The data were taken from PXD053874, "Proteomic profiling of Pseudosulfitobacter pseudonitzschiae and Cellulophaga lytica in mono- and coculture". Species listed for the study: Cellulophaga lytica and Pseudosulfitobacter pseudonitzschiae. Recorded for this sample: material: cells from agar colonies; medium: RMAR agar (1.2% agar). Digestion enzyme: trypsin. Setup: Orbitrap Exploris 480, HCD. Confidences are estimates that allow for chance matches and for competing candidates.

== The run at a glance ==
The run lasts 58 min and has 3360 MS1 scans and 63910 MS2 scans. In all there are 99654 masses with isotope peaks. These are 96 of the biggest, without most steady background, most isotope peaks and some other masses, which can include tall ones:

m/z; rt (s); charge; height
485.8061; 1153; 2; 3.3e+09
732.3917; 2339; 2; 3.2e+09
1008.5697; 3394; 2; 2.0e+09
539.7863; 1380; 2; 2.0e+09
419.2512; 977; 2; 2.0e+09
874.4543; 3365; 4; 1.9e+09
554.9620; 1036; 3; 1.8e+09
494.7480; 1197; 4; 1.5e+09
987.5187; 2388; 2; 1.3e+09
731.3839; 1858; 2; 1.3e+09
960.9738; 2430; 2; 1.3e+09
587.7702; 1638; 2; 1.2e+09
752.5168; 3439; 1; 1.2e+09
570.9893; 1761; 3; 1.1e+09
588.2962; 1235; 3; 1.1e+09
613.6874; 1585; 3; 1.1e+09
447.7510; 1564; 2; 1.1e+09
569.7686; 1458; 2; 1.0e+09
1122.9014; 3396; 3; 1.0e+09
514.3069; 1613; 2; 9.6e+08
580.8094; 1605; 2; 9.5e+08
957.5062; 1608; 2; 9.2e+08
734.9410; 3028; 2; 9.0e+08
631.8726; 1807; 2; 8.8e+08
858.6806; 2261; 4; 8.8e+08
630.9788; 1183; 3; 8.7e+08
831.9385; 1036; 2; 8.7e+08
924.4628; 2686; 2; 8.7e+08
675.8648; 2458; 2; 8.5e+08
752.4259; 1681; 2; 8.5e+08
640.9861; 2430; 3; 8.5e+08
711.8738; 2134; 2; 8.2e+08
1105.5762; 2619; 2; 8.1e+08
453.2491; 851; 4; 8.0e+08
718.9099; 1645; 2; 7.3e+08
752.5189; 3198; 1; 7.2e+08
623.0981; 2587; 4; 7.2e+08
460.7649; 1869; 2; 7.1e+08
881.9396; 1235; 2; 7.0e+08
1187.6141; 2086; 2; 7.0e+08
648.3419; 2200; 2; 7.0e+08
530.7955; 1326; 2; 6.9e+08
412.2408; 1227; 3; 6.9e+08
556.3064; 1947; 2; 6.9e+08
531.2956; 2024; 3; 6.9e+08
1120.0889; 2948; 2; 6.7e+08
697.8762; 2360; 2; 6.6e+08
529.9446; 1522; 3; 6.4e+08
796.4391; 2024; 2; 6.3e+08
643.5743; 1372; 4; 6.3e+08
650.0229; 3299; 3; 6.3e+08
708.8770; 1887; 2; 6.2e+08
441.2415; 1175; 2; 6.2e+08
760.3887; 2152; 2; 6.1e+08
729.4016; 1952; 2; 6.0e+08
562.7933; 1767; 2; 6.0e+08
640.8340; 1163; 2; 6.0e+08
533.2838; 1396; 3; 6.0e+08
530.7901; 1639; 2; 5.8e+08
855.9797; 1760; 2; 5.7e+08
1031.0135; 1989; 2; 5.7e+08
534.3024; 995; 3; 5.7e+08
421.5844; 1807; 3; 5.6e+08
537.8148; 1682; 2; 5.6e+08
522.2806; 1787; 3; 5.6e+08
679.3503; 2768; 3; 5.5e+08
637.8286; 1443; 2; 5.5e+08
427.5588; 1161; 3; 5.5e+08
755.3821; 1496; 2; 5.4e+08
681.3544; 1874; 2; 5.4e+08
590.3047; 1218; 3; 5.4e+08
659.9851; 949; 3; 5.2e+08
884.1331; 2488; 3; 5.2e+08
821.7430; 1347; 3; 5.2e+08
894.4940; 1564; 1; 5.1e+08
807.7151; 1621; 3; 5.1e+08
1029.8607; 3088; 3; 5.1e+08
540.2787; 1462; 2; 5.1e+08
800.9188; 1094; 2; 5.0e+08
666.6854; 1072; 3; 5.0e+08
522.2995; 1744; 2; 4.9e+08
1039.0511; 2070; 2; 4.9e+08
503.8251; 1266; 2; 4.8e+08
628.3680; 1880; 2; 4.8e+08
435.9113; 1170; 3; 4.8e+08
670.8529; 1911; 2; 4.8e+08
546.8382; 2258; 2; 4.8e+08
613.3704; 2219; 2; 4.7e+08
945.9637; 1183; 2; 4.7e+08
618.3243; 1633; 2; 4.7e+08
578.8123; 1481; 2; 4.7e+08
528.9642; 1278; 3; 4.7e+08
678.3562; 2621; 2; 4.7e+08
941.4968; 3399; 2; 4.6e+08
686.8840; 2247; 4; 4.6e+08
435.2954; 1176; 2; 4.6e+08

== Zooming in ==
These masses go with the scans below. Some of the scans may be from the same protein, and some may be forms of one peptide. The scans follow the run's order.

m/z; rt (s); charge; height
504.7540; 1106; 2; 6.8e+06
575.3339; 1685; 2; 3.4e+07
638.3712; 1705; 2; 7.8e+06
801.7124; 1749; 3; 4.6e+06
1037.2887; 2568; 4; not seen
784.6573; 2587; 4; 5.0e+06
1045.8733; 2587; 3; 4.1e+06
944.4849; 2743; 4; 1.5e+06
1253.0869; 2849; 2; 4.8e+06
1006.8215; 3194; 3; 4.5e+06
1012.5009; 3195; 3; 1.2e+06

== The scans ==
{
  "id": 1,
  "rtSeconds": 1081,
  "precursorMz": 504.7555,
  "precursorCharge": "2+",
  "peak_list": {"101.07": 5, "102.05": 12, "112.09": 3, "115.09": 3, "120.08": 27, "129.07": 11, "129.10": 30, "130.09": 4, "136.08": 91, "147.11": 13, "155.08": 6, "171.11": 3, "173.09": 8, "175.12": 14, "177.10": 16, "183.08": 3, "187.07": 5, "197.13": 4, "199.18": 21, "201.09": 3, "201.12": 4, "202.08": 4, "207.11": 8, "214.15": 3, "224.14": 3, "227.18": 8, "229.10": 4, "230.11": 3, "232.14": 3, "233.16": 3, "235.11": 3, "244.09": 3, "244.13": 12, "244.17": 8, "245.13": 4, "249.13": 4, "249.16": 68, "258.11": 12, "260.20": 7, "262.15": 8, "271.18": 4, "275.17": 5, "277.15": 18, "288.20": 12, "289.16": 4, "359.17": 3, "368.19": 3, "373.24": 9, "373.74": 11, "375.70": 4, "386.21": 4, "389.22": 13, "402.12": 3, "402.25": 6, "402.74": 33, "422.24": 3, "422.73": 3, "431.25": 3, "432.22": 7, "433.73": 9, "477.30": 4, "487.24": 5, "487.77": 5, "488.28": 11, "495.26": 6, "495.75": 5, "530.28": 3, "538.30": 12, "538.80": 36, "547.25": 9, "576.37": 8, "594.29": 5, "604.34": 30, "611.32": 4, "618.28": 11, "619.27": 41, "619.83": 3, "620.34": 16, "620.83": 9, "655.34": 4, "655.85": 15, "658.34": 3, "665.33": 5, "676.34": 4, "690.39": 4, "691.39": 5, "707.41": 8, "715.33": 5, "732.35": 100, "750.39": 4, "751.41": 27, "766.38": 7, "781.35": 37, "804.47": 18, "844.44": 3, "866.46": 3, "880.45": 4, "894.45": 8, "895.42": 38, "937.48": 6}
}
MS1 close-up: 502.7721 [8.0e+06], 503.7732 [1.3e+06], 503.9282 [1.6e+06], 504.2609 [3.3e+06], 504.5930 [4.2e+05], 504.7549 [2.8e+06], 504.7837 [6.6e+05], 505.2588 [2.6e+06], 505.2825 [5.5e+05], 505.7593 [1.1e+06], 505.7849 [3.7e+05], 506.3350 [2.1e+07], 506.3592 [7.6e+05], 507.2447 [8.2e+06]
Peak annotations:
147.11 → y1 +K
275.17 → y3 +GA
389.22 → y4 +N
619.27 → y6 +DD
732.35 → y7 +L
895.42 → y8 +Y
277.15 → b2 +LY
129.10 → y1-H2O
130.09 → y1-NH3
201.12 → y2-NH3
715.33 → y7-NH3
249.16 → a2
495.75 → precursor-H2O²⁺
136.08 → immonium Y
Best hit: LYLDDNGAK (high)
Probable co-eluting peptide: ILYADAEGR, charge 2, m/z 504.26; its peaks: y1 175.12, b2 227.18, y2 232.14, y4 432.22, y5 547.25, y6 618.28, y7 781.35

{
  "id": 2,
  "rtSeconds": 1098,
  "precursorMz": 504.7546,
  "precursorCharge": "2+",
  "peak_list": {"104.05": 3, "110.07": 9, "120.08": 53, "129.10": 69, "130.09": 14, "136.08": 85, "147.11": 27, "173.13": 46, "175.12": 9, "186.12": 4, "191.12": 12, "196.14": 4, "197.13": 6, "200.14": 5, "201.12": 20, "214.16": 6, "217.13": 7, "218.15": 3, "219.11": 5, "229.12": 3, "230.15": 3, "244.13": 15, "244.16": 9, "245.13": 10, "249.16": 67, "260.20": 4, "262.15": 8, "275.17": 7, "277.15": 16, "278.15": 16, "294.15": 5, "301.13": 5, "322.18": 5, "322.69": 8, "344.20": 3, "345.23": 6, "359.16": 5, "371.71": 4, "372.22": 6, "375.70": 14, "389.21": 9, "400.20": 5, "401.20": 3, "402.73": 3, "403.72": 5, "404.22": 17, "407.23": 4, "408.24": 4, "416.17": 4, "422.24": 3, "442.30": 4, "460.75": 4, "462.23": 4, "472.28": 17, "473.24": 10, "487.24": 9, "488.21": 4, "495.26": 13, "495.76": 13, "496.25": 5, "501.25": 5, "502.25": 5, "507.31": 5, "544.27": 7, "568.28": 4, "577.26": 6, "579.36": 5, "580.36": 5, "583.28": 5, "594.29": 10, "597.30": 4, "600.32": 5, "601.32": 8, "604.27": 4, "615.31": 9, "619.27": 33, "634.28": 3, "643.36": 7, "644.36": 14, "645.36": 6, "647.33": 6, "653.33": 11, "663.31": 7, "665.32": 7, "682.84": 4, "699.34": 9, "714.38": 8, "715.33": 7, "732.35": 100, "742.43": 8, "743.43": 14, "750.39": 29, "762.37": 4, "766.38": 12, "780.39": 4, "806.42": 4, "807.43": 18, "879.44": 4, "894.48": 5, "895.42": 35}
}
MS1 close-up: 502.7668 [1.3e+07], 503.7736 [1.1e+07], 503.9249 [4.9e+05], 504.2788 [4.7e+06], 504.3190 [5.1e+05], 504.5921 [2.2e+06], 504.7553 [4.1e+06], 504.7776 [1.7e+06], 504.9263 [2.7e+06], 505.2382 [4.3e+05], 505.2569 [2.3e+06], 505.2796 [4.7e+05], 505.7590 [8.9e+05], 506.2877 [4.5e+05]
Same precursor as scan 1 and at about the same time. The peaks in common include that scan's b2, y1, y3, y4, y6, y7 and y8.
Peak annotations:
147.11 → y1 +K
218.15 → y2 +A
275.17 → y3 +G
389.21 → y4 +N
619.27 → y6 +DD
732.35 → y7 +L
895.42 → y8 +Y
277.15 → b2 +LY
129.10 → y1-H2O
130.09 → y1-NH3
200.14 → y2-H2O
201.12 → y2-NH3
715.33 → y7-NH3
249.16 → a2
136.08 → immonium Y
Best hit: LYLDDNGAK (high)

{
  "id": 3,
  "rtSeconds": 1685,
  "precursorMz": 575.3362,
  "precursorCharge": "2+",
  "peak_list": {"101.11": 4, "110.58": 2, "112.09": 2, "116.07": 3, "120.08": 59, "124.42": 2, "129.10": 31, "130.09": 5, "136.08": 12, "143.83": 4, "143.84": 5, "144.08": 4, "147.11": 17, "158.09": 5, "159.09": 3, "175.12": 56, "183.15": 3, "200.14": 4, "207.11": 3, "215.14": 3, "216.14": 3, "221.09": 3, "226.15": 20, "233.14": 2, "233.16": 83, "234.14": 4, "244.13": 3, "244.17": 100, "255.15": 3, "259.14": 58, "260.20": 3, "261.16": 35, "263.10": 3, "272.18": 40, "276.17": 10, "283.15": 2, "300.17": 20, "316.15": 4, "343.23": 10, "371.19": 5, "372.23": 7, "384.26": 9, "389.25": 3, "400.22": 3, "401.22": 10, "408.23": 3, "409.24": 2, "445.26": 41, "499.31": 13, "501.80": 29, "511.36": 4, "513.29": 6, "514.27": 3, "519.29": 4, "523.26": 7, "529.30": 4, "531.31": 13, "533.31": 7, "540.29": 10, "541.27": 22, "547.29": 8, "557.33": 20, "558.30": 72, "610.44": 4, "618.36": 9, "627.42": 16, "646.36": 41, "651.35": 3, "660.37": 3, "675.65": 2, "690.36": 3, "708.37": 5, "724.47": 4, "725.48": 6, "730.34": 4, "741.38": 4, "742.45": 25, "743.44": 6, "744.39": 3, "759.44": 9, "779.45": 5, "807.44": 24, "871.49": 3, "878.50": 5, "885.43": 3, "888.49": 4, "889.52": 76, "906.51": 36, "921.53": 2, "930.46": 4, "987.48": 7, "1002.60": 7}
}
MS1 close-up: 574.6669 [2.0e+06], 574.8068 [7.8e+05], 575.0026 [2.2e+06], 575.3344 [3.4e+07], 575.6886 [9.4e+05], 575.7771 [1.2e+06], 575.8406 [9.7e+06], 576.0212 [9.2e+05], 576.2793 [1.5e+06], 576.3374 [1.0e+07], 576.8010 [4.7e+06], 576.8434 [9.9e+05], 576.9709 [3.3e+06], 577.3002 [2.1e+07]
Peak annotations:
147.11 → y1 +K
244.17 → y2 +P
343.23 → y3 +V
627.42 → y6 +KGV
742.45 → y7 +D
889.52 → y8 +F
445.26 → y8²⁺
1002.60 → y9 +L
501.80 → y9²⁺
261.16 → b2 +FL
408.23 → b3 +F
523.26 → b4 +D
651.35 → b5 +K
708.37 → b6 +G
807.44 → b7 +V
906.51 → b8 +V
129.10 → y1-H2O
130.09 → y1-NH3
226.15 → y2-H2O
690.36 → b6-H2O
888.49 → b8-H2O
233.16 → a2
263.10 → int FD
384.26 → int KGVV
400.22 → int DKGV
101.11 → immonium K
120.08 → immonium F
Best hit: FLFDKGVVPK (high)

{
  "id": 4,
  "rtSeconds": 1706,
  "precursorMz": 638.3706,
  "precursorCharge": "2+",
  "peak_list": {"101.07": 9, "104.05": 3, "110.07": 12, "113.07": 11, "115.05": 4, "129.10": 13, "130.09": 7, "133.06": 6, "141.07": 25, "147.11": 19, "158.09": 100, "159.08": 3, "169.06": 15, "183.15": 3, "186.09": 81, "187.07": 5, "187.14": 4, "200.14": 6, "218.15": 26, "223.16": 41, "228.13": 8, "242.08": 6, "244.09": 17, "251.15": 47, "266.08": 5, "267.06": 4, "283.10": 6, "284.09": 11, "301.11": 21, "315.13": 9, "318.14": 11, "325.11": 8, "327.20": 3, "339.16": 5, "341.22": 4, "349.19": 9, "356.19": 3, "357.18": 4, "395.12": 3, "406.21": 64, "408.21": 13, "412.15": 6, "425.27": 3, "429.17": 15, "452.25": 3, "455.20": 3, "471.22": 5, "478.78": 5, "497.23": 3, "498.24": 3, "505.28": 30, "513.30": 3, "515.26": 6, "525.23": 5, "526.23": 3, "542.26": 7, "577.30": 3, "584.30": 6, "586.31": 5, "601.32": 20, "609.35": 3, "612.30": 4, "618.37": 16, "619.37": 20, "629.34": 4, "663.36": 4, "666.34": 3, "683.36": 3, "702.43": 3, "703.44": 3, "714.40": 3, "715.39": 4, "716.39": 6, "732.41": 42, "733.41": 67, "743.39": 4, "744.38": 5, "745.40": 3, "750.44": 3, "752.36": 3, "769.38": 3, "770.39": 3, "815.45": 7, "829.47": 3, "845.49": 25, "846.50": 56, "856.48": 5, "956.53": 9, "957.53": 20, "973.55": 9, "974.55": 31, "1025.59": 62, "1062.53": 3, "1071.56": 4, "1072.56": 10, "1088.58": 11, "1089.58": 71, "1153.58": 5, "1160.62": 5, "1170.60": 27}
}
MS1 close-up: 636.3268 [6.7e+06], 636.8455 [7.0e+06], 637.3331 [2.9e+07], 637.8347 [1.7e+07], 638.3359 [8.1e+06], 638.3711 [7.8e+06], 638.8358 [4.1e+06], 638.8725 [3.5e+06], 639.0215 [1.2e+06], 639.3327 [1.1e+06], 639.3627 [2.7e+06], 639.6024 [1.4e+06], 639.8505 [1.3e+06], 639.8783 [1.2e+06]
Peak annotations:
147.11 → y1 +K
601.32 → y5
714.40 → y6 +L
815.45 → y7 +T
1025.59 → y9 +PI
513.30 → y9²⁺
251.15 → b2 +HL
129.10 → y1-H2O
130.09 → y1-NH3
349.19 → y6-NH3²⁺
223.16 → a2
110.07 → immonium H
Best hit: HLPITLPEVEK (high)
Probable co-eluting peptide: NADQLNLVGMAK, charge 2, m/z 637.33; its peaks: b2 186.09, y2 218.15, b3 301.11, y4 406.21, b4 429.17, y5 505.28, b5 542.26, y6 618.37, y7 732.41, b7 769.38, y8 845.49, y9 973.55, y10 1088.58

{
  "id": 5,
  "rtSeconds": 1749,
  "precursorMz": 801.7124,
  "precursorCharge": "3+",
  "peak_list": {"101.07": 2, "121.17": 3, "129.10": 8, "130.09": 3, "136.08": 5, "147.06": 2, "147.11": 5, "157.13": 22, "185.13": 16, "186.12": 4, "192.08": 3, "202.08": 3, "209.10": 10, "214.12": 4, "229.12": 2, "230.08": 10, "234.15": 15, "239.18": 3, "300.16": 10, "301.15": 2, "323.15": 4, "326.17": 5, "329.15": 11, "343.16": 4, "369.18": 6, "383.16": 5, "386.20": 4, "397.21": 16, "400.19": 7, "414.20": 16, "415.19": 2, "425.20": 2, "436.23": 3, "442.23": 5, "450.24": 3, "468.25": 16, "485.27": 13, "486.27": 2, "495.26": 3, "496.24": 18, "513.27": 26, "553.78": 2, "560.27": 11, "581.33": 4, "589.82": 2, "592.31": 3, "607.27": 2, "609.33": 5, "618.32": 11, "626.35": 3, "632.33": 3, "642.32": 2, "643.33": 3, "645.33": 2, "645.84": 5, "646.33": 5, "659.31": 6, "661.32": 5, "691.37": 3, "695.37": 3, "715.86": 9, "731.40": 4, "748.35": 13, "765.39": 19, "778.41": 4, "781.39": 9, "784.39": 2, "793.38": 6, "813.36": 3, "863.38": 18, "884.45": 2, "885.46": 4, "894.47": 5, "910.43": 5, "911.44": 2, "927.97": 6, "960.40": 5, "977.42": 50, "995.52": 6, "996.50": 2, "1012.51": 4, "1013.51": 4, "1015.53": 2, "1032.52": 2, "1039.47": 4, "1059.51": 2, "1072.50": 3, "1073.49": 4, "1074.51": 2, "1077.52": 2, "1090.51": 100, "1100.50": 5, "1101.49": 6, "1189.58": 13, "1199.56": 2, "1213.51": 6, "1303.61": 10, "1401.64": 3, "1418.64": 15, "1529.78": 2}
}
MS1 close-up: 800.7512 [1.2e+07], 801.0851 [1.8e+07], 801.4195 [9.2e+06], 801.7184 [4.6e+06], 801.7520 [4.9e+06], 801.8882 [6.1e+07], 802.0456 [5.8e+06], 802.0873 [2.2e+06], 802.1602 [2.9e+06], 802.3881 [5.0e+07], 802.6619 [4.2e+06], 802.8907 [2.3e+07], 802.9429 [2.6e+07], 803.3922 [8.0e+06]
Peak annotations:
618.32 → y6
781.39 → y7 +Y
910.43 → y8 +E
1039.47 → y9 +E
1213.51 → y10 +C[+71.0371]
607.27 → y10²⁺
813.36 → y14²⁺
592.31 → b5
691.37 → b6 +V
778.41 → b7 +S
1077.52 → b10 +PDS
301.15 → y6-NH3²⁺
1059.51 → b10-H2O
136.08 → immonium Y
Best hit: SKYNVVSPDSIC[+71.0371]EEYGADSLR (fairly high)
Probable co-eluting peptide: ALDNVLNDSTYYSK, charge 2, m/z 801.89; its peaks: y1 147.11, b2 185.13, y2 234.15, b3 300.16, b4 414.20, b5 513.27, y4 560.27, b6 626.35, y5 661.32, y6 748.35, y7 863.38, y8 977.42, y9 1090.51, y10 1189.58, y11 1303.61, y12 1418.64

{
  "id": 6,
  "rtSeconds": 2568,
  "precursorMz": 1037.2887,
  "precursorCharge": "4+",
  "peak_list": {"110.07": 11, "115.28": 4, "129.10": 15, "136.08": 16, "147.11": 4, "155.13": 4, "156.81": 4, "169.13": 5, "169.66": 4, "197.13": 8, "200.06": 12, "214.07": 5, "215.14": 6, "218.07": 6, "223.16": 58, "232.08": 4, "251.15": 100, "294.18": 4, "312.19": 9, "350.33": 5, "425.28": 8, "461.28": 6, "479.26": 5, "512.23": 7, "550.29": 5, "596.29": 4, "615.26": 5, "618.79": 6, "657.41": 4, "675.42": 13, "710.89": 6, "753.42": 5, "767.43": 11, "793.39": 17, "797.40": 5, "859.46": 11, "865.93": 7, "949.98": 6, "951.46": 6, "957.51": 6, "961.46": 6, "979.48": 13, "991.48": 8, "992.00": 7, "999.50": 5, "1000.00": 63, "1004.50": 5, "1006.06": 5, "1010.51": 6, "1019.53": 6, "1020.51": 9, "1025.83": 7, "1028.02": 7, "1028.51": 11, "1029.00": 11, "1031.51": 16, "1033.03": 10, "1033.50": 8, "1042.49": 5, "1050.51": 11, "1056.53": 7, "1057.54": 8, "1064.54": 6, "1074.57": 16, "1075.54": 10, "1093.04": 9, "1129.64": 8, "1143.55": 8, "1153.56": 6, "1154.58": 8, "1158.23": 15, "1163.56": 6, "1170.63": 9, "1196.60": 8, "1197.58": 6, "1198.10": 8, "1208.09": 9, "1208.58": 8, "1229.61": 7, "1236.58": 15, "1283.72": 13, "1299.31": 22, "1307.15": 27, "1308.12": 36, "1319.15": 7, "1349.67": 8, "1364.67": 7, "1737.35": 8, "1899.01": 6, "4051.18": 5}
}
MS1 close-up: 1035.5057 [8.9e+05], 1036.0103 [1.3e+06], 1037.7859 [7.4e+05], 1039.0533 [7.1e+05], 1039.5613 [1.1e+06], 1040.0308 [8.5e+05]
Peak annotations:
147.11 → y1 +K
793.39 → y6
979.48 → y7 +W
1050.51 → y8 +A
1236.58 → y9 +W
618.79 → y9²⁺
951.46 → y16²⁺
1000.00 → y17²⁺ +P
1064.54 → y18²⁺ +E
1093.04 → y19²⁺ +G
1143.55 → y20²⁺ +T
1208.09 → y21²⁺ +E
1299.31 → y34³⁺
251.15 → b2 +HL
461.28 → b4 +PI
675.42 → b6 +TL
1129.64 → b10
710.89 → b12²⁺ +KY
767.43 → b13²⁺ +L
1074.57 → b19²⁺
129.10 → y1-H2O
961.46 → y7-H2O
1033.50 → y8-NH3
991.48 → y17-NH3²⁺
657.41 → b6-H2O
223.16 → a2
1033.03 → precursor-NH3⁴⁺
197.13 → int IT-H2O
215.14 → int IT
294.18 → int PIT-H2O
312.19 → int PIT
425.28 → int LPIT
550.29 → int PPLGNA
615.26 → int PTETGE
110.07 → immonium H
136.08 → immonium Y
Best hit: HLPITLPEVEKYLPTETGEPPLGNANVWAWC[+71.0371]TKENK (fairly high)

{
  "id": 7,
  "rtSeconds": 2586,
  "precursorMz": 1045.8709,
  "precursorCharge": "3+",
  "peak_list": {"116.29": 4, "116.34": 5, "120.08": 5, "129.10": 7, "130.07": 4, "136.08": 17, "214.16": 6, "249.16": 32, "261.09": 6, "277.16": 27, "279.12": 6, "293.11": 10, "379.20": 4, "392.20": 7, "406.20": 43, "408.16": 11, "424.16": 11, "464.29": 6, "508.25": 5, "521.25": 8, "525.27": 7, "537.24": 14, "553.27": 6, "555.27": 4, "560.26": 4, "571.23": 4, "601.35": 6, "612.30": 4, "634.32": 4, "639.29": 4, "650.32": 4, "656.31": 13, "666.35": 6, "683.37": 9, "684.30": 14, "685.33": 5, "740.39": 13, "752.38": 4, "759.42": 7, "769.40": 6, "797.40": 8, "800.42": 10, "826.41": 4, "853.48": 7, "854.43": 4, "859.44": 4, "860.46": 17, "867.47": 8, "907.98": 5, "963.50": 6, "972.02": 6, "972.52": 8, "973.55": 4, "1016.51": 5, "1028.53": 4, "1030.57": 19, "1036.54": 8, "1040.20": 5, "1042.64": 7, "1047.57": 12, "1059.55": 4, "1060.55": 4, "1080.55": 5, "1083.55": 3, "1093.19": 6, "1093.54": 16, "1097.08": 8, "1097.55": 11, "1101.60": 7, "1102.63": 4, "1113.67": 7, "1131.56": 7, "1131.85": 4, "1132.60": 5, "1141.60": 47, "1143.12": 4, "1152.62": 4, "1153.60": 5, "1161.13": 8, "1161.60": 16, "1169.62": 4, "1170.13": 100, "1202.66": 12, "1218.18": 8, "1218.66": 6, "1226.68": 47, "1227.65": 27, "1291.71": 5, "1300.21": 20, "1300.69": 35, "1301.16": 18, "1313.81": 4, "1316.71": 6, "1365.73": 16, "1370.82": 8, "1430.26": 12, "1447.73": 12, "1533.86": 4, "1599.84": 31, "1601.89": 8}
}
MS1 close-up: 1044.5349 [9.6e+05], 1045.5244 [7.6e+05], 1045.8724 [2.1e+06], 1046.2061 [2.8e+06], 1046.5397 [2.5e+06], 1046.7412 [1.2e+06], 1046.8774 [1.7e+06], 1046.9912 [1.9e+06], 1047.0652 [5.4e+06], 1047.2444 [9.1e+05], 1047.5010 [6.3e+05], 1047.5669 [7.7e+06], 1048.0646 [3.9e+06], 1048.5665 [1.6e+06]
Peak annotations:
464.29 → y4
601.35 → y5 +H
759.42 → y7 +GT
860.46 → y8 +T
973.55 → y9 +I
1030.57 → y10 +G
1101.60 → y11 +A
1202.66 → y12 +T
1316.71 → y13 +N
1599.84 → y15 +PW
800.42 → y15²⁺
907.98 → y17²⁺ +SK
972.02 → y18²⁺ +Q
1036.54 → y19²⁺ +E
1141.60 → y21²⁺ +PL
1170.13 → y22²⁺ +G
1226.68 → y23²⁺ +L
1300.21 → y24²⁺ +F
1365.73 → y25²⁺ +M
1430.26 → y26²⁺ +E
277.16 → b2 +LY
406.20 → b3 +E
537.24 → b4 +M
684.30 → b5 +F
797.40 → b6 +L
854.43 → b7 +G
129.10 → y1-H2O
963.50 → y18-NH3²⁺
1132.60 → y21-H2O²⁺
1161.13 → y22-H2O²⁺
1161.60 → y22-NH3²⁺
1291.71 → y24-NH3²⁺
249.16 → a2
656.31 → a5
769.40 → a6
1040.20 → precursor-NH3³⁺
261.09 → int EM
279.12 → int MF
392.20 → int MFL
424.16 → int YEM
521.25 → int EMFL
571.23 → int YEMF
683.37 → int PLEQSK
120.08 → immonium F
136.08 → immonium Y
972.52 → y18²⁺ isotope
Best hit: LYEMFLGPLEQSKPWNTAGITGTHGFLK (high)

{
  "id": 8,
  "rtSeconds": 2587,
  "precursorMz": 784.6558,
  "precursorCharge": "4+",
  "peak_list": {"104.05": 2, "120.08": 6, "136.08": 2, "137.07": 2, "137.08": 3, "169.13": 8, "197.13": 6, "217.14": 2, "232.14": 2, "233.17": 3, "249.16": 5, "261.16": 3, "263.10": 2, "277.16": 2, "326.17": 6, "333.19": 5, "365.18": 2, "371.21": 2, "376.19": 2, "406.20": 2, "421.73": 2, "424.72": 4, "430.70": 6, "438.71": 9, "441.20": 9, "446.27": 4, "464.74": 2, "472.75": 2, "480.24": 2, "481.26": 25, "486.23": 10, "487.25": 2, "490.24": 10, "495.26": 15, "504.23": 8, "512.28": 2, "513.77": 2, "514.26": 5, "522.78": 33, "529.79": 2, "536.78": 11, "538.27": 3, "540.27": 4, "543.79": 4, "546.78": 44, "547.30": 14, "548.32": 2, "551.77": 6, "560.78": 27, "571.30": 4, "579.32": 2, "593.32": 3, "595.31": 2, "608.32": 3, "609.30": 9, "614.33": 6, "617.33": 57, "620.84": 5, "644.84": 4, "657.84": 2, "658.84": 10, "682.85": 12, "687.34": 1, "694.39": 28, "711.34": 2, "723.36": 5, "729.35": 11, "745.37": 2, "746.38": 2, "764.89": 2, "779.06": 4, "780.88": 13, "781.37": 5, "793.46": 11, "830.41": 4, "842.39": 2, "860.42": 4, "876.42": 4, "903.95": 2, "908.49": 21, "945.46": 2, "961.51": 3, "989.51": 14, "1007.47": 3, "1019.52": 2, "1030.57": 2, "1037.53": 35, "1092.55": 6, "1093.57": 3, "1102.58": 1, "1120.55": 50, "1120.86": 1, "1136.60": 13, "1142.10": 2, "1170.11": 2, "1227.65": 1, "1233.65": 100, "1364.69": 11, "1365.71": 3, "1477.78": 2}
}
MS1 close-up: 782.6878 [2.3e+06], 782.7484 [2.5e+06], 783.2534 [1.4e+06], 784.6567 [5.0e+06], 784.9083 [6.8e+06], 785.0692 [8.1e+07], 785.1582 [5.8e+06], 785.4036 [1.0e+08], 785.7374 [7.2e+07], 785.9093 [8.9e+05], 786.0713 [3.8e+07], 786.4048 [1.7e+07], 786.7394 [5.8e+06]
The same neutral mass as scan 7, in a different charge state and at about the same time. The peaks in common include scan 7's b2, b3, y10, y22²⁺ and y25²⁺.
Peak annotations:
1030.57 → y10
658.84 → y13²⁺ +NTA
1170.11 → y22²⁺
1365.71 → y25²⁺ +MFL
277.16 → b2 +LY
406.20 → b3 +E
371.21 → y7-H2O²⁺
421.73 → y8-H2O²⁺
593.32 → y12-NH3²⁺
249.16 → a2
104.05 → immonium M
120.08 → immonium F
136.08 → immonium Y
Best hit: LYEMFLGPLEQSKPWNTAGITGTHGFLK (low)

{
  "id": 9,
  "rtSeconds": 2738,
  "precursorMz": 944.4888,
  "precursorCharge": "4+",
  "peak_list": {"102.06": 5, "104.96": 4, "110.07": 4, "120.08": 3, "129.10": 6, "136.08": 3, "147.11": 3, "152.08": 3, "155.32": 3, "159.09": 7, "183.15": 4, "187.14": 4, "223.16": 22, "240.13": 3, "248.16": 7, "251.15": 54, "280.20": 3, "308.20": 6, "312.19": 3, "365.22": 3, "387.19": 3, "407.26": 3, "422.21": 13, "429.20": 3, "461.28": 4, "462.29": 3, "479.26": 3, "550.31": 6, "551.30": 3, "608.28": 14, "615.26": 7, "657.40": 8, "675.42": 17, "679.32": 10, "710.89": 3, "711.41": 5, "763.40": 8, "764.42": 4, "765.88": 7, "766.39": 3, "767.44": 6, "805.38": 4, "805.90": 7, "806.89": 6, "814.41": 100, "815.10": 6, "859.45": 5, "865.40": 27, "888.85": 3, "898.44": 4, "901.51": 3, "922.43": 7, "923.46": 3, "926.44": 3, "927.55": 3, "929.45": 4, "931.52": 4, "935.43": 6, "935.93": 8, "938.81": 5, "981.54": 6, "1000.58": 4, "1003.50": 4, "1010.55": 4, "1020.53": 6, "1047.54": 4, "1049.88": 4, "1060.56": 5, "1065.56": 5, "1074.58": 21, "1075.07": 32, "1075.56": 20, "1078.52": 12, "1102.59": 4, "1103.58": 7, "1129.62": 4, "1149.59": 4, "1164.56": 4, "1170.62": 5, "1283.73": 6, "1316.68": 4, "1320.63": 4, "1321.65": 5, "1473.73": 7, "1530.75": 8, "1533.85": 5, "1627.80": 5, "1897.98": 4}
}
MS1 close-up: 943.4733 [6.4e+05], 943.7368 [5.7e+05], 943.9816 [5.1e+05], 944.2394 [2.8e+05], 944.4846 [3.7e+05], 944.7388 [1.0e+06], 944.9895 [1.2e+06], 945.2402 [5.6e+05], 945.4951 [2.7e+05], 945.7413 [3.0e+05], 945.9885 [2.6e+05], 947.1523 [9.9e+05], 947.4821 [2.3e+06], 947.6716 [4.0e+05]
Compared with scan 6, this peptide measures about 371.20 Da lighter. Shared peaks include that scan's b2, b4, b6, b10, b12²⁺, b13²⁺, b19²⁺ and y1. Moved by the same mass, divided by the ion's charge: that scan's y7 to 608.28 (y4 here), y9 to 865.40 (y6 here), y16²⁺ to 765.88 (y13²⁺ here), y17²⁺ to 814.41 (y14²⁺ here).
Peak annotations:
147.11 → y1 +K
248.16 → y2 +T
422.21 → y3 +C[+71.0371]
608.28 → y4 +W
679.32 → y5 +A
865.40 → y6 +W
1078.52 → y8 +NV
1320.63 → y11 +GNA
1530.75 → y13 +PL
765.88 → y13²⁺
1627.80 → y14 +P
814.41 → y14²⁺
251.15 → b2 +HL
461.28 → b4 +PI
675.42 → b6 +TL
901.51 → b8 +PE
1000.58 → b9 +V
1129.62 → b10 +E
710.89 → b12²⁺ +KY
1533.85 → b13 +L
767.44 → b13²⁺
981.54 → b17²⁺
1074.58 → b19²⁺ +GE
129.10 → y1-H2O
805.90 → y14-NH3²⁺
898.44 → y16-H2O²⁺
657.40 → b6-H2O
1065.56 → b19-H2O²⁺
223.16 → a2
308.20 → int PPL
312.19 → int PIT
479.26 → int PPLGN
615.26 → int PTETGE
102.06 → immonium E
110.07 → immonium H
136.08 → immonium Y
159.09 → immonium W
Best hit: HLPITLPEVEKYLPTETGEPPLGNANVWAWC[+71.0371]TK (fairly high)

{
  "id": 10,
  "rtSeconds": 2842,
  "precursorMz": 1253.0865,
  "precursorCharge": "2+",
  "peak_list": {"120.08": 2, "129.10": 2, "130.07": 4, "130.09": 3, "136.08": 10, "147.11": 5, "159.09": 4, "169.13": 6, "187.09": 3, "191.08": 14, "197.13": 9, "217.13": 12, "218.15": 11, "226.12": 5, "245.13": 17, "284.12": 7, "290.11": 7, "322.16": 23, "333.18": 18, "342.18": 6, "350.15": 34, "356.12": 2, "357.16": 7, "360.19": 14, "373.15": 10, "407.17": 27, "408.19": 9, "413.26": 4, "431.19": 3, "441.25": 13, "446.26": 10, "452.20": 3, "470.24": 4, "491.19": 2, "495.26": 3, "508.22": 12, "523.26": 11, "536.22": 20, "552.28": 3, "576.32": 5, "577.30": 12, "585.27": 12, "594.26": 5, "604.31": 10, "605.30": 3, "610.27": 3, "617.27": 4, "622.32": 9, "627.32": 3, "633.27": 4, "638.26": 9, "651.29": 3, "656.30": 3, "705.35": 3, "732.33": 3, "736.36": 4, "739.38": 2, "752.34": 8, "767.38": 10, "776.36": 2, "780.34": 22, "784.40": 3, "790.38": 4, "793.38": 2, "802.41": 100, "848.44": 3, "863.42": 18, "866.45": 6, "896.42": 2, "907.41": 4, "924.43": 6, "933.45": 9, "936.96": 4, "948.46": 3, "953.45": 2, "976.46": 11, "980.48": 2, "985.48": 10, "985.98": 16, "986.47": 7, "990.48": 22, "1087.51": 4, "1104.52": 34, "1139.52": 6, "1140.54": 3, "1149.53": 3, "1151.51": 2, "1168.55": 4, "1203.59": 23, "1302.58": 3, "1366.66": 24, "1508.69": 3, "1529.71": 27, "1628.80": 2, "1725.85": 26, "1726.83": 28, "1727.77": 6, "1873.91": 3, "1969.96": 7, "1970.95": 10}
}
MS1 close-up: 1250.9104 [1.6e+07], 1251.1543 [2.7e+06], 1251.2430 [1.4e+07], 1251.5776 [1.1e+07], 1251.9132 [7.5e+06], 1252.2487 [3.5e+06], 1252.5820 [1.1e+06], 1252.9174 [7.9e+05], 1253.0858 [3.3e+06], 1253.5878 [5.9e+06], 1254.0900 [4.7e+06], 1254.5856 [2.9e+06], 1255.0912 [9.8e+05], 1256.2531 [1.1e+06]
Peak annotations:
147.11 → y1 +K
218.15 → y2 +A
333.18 → y3 +D
446.26 → y4 +I
577.30 → y5 +M
705.35 → y6 +Q
802.41 → y7 +P
933.45 → y8 +M
990.48 → y9 +G
1104.52 → y10 +N
1203.59 → y11 +V
1366.66 → y12 +Y
1529.71 → y13 +Y
1628.80 → y14 +V
1725.85 → y15 +P
863.42 → y15²⁺
936.96 → y16²⁺ +F
1969.96 → y17 +P
985.48 → y17²⁺
350.15 → b2 +YW
407.17 → b3 +G
536.22 → b4 +E
633.27 → b5 +P
780.34 → b6 +F
976.46 → b8 +PV
1139.52 → b9 +Y
1302.58 → b10 +Y
129.10 → y1-H2O
130.09 → y1-NH3
784.40 → y7-H2O
322.16 → a2
508.22 → a4
752.34 → a6
948.46 → a8
169.13 → int PV-CO
197.13 → int PV
217.13 → int PF-CO
226.12 → int PQ
245.13 → int PF
284.12 → int GEP
342.18 → int PFP
357.16 → int MPQ
360.19 → int PVY
373.15 → int WGE
431.19 → int GEPF
441.25 → int PFPV
523.26 → int PVYY
585.27 → int PQMID
604.31 → int PFPVY
622.32 → int PVYYV
656.30 → int PQMIDA
767.38 → int PFPVYY
120.08 → immonium F
136.08 → immonium Y
159.09 → immonium W
985.98 → y17²⁺ isotope
1970.95 → y17 isotope
Best hit: YWGEPFPVYYVNGMPQMIDAK (high)

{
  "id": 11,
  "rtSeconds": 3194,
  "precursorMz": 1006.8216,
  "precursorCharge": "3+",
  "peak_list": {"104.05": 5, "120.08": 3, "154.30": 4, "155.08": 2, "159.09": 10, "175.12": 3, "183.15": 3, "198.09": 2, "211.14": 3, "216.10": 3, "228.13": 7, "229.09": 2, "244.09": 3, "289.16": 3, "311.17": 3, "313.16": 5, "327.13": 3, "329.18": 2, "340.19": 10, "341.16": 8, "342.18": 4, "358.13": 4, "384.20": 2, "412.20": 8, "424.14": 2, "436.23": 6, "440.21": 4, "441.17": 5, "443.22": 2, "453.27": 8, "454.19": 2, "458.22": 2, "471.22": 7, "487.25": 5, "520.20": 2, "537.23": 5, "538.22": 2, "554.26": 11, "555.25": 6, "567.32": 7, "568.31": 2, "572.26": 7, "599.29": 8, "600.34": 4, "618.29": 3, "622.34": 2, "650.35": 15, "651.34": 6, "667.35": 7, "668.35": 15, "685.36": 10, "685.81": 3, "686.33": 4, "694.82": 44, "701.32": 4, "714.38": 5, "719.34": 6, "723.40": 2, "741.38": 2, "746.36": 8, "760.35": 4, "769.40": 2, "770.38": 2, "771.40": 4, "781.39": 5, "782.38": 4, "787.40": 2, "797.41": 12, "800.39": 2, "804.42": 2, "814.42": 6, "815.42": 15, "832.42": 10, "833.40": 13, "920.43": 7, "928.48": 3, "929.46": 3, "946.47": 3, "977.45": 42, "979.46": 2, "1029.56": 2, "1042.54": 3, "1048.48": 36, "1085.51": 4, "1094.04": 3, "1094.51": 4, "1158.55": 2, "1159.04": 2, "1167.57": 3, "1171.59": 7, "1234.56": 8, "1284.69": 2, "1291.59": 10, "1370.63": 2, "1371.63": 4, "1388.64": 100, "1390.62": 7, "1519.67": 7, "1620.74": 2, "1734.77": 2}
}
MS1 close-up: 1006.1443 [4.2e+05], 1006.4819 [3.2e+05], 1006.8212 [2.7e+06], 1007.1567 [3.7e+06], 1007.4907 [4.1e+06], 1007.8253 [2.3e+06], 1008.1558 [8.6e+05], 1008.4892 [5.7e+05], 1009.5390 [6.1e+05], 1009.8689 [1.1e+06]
Peak annotations:
175.12 → y1 +R
289.16 → y2 +N
436.23 → y3 +F
599.29 → y4 +Y
746.36 → y5 +F
833.40 → y6 +S
920.43 → y7 +S
977.45 → y8 +G
1048.48 → y9 +A
1234.56 → y10 +W
1291.59 → y11 +G
1388.64 → y12 +P
694.82 → y12²⁺
1519.67 → y13 +M
760.35 → y13²⁺
1620.74 → y14 +T
1734.77 → y15 +N
1094.04 → y19²⁺
1167.57 → y20²⁺ +F
228.13 → b2 +IN
342.18 → b3 +N
471.22 → b4 +E
572.26 → b5 +T
685.36 → b6 +I
832.42 → b7 +F
929.46 → b8 +P
1042.54 → b9 +L
1171.59 → b10 +E
1284.69 → b11 +L
1370.63 → y12-H2O
1371.63 → y12-NH3
685.81 → y12-H2O²⁺
1085.51 → y19-NH3²⁺
1158.55 → y20-H2O²⁺
1159.04 → y20-NH3²⁺
454.19 → b4-NH3
554.26 → b5-H2O
555.25 → b5-NH3
667.35 → b6-H2O
814.42 → b7-H2O
443.22 → a4
804.42 → a7
155.08 → int PG
183.15 → int PL-CO
198.09 → int NT-H2O
211.14 → int PL
216.10 → int NT
229.09 → int NN
244.09 → int NE
340.19 → int PLE
358.13 → int NNE
412.20 → int PGWA
453.27 → int PLEL
458.22 → int NETI
487.25 → int FPLE
567.32 → int PLELN
104.05 → immonium M
120.08 → immonium F
159.09 → immonium W
Best hit: INNETIFPLELNTMPGWAGSSFYFNR (high)

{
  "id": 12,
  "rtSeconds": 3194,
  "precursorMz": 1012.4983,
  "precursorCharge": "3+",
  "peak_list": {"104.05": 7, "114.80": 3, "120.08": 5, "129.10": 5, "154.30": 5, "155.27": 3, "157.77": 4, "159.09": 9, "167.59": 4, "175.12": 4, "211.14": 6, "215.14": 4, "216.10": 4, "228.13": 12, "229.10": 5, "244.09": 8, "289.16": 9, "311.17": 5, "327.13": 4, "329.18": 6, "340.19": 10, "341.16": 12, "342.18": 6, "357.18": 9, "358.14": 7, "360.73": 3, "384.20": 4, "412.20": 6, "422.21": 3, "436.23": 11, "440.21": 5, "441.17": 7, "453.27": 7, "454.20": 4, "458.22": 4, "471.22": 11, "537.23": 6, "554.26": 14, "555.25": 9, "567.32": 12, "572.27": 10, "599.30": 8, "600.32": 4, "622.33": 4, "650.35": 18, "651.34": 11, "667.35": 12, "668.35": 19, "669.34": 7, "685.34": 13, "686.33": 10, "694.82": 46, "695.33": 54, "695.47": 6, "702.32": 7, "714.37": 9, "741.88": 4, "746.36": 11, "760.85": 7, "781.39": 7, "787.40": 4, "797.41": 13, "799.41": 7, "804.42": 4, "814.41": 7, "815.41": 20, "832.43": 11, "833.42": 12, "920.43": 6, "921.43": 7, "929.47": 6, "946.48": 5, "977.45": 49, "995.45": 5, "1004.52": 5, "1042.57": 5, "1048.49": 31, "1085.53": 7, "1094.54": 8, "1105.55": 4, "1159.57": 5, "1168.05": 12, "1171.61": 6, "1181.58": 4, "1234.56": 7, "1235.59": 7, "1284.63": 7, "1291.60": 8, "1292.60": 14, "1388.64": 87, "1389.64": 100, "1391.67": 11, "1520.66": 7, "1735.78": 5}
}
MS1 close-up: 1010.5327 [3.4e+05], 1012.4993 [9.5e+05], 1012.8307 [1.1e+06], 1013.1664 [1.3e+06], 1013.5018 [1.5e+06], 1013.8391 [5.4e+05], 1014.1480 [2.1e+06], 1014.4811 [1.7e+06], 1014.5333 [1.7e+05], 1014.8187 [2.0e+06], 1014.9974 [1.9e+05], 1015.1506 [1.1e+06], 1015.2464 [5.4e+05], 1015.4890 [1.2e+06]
Peak annotations:
175.12 → y1 +R
289.16 → y2 +N
436.23 → y3 +F
599.30 → y4 +Y
746.36 → y5 +F
920.43 → y7 +SS
977.45 → y8 +G
1048.49 → y9 +A
1234.56 → y10 +W
1291.60 → y11 +G
1388.64 → y12 +P
694.82 → y12²⁺
228.13 → b2 +IN
342.18 → b3 +N
471.22 → b4 +E
572.27 → b5 +T
685.34 → b6 +I
832.43 → b7 +F
929.47 → b8 +P
1042.57 → b9 +L
1171.61 → b10 +E
454.20 → b4-NH3
554.26 → b5-H2O
555.25 → b5-NH3
667.35 → b6-H2O
814.41 → b7-H2O
815.41 → b7-NH3
804.42 → a7
211.14 → int PL
215.14 → int TI
216.10 → int NT
229.10 → int NN
244.09 → int NE
311.17 → int LNT-H2O
329.18 → int LNT
340.19 → int PLE
341.16 → int PGW
357.18 → int ELN
358.14 → int NNE
412.20 → int PGWA
453.27 → int PLEL
567.32 → int PLELN
104.05 → immonium M
120.08 → immonium F
159.09 → immonium W
668.35 → b6-H2O isotope
695.33 → y12²⁺ isotope
1292.60 → y11 isotope
1389.64 → y12 isotope
Best hit: INNETIFPLELNTM[+15.9949]PGWAGSSFYFNR isolated at M+1 (fairly high); else INNETIFPLELN[+0.9840]TM[+15.9949]PGWAGSSFYFNR (very low)

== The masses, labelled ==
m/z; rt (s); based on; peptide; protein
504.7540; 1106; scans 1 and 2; LYLDDNGAK; leuS
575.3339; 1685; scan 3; FLFDKGVVPK; leuS
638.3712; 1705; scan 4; HLPITLPEVEK; leuS
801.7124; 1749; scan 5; SKYNVVSPDSIC[+71.0371]EEYGADSLR; leuS
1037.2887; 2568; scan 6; HLPITLPEVEKYLPTETGEPPLGNANVWAWC[+71.0371]TKENK; leuS
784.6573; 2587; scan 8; LYEMFLGPLEQSKPWNTAGITGTHGFLK (uncertain); leuS, if the peptide is right
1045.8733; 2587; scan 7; LYEMFLGPLEQSKPWNTAGITGTHGFLK; leuS
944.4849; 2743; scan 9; HLPITLPEVEKYLPTETGEPPLGNANVWAWC[+71.0371]TK; leuS
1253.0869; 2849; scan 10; YWGEPFPVYYVNGMPQMIDAK; leuS
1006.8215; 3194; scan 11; INNETIFPLELNTMPGWAGSSFYFNR; leuS
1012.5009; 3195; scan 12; INNETIFPLELNTM[+15.9949]PGWAGSSFYFNR isolated at M+1; leuS

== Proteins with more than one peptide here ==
- Scans 1, 2, 3, 4, 5, 6, 7, 9, 10, 11 and 12: 9 peptides of Leucine--tRNA ligase (leuS, F0RDI9). These scans cover residues 482-538, 545-570, 615-624, 796-844 and 849-857 of its 1017 residues. Scan 8 may belong here too.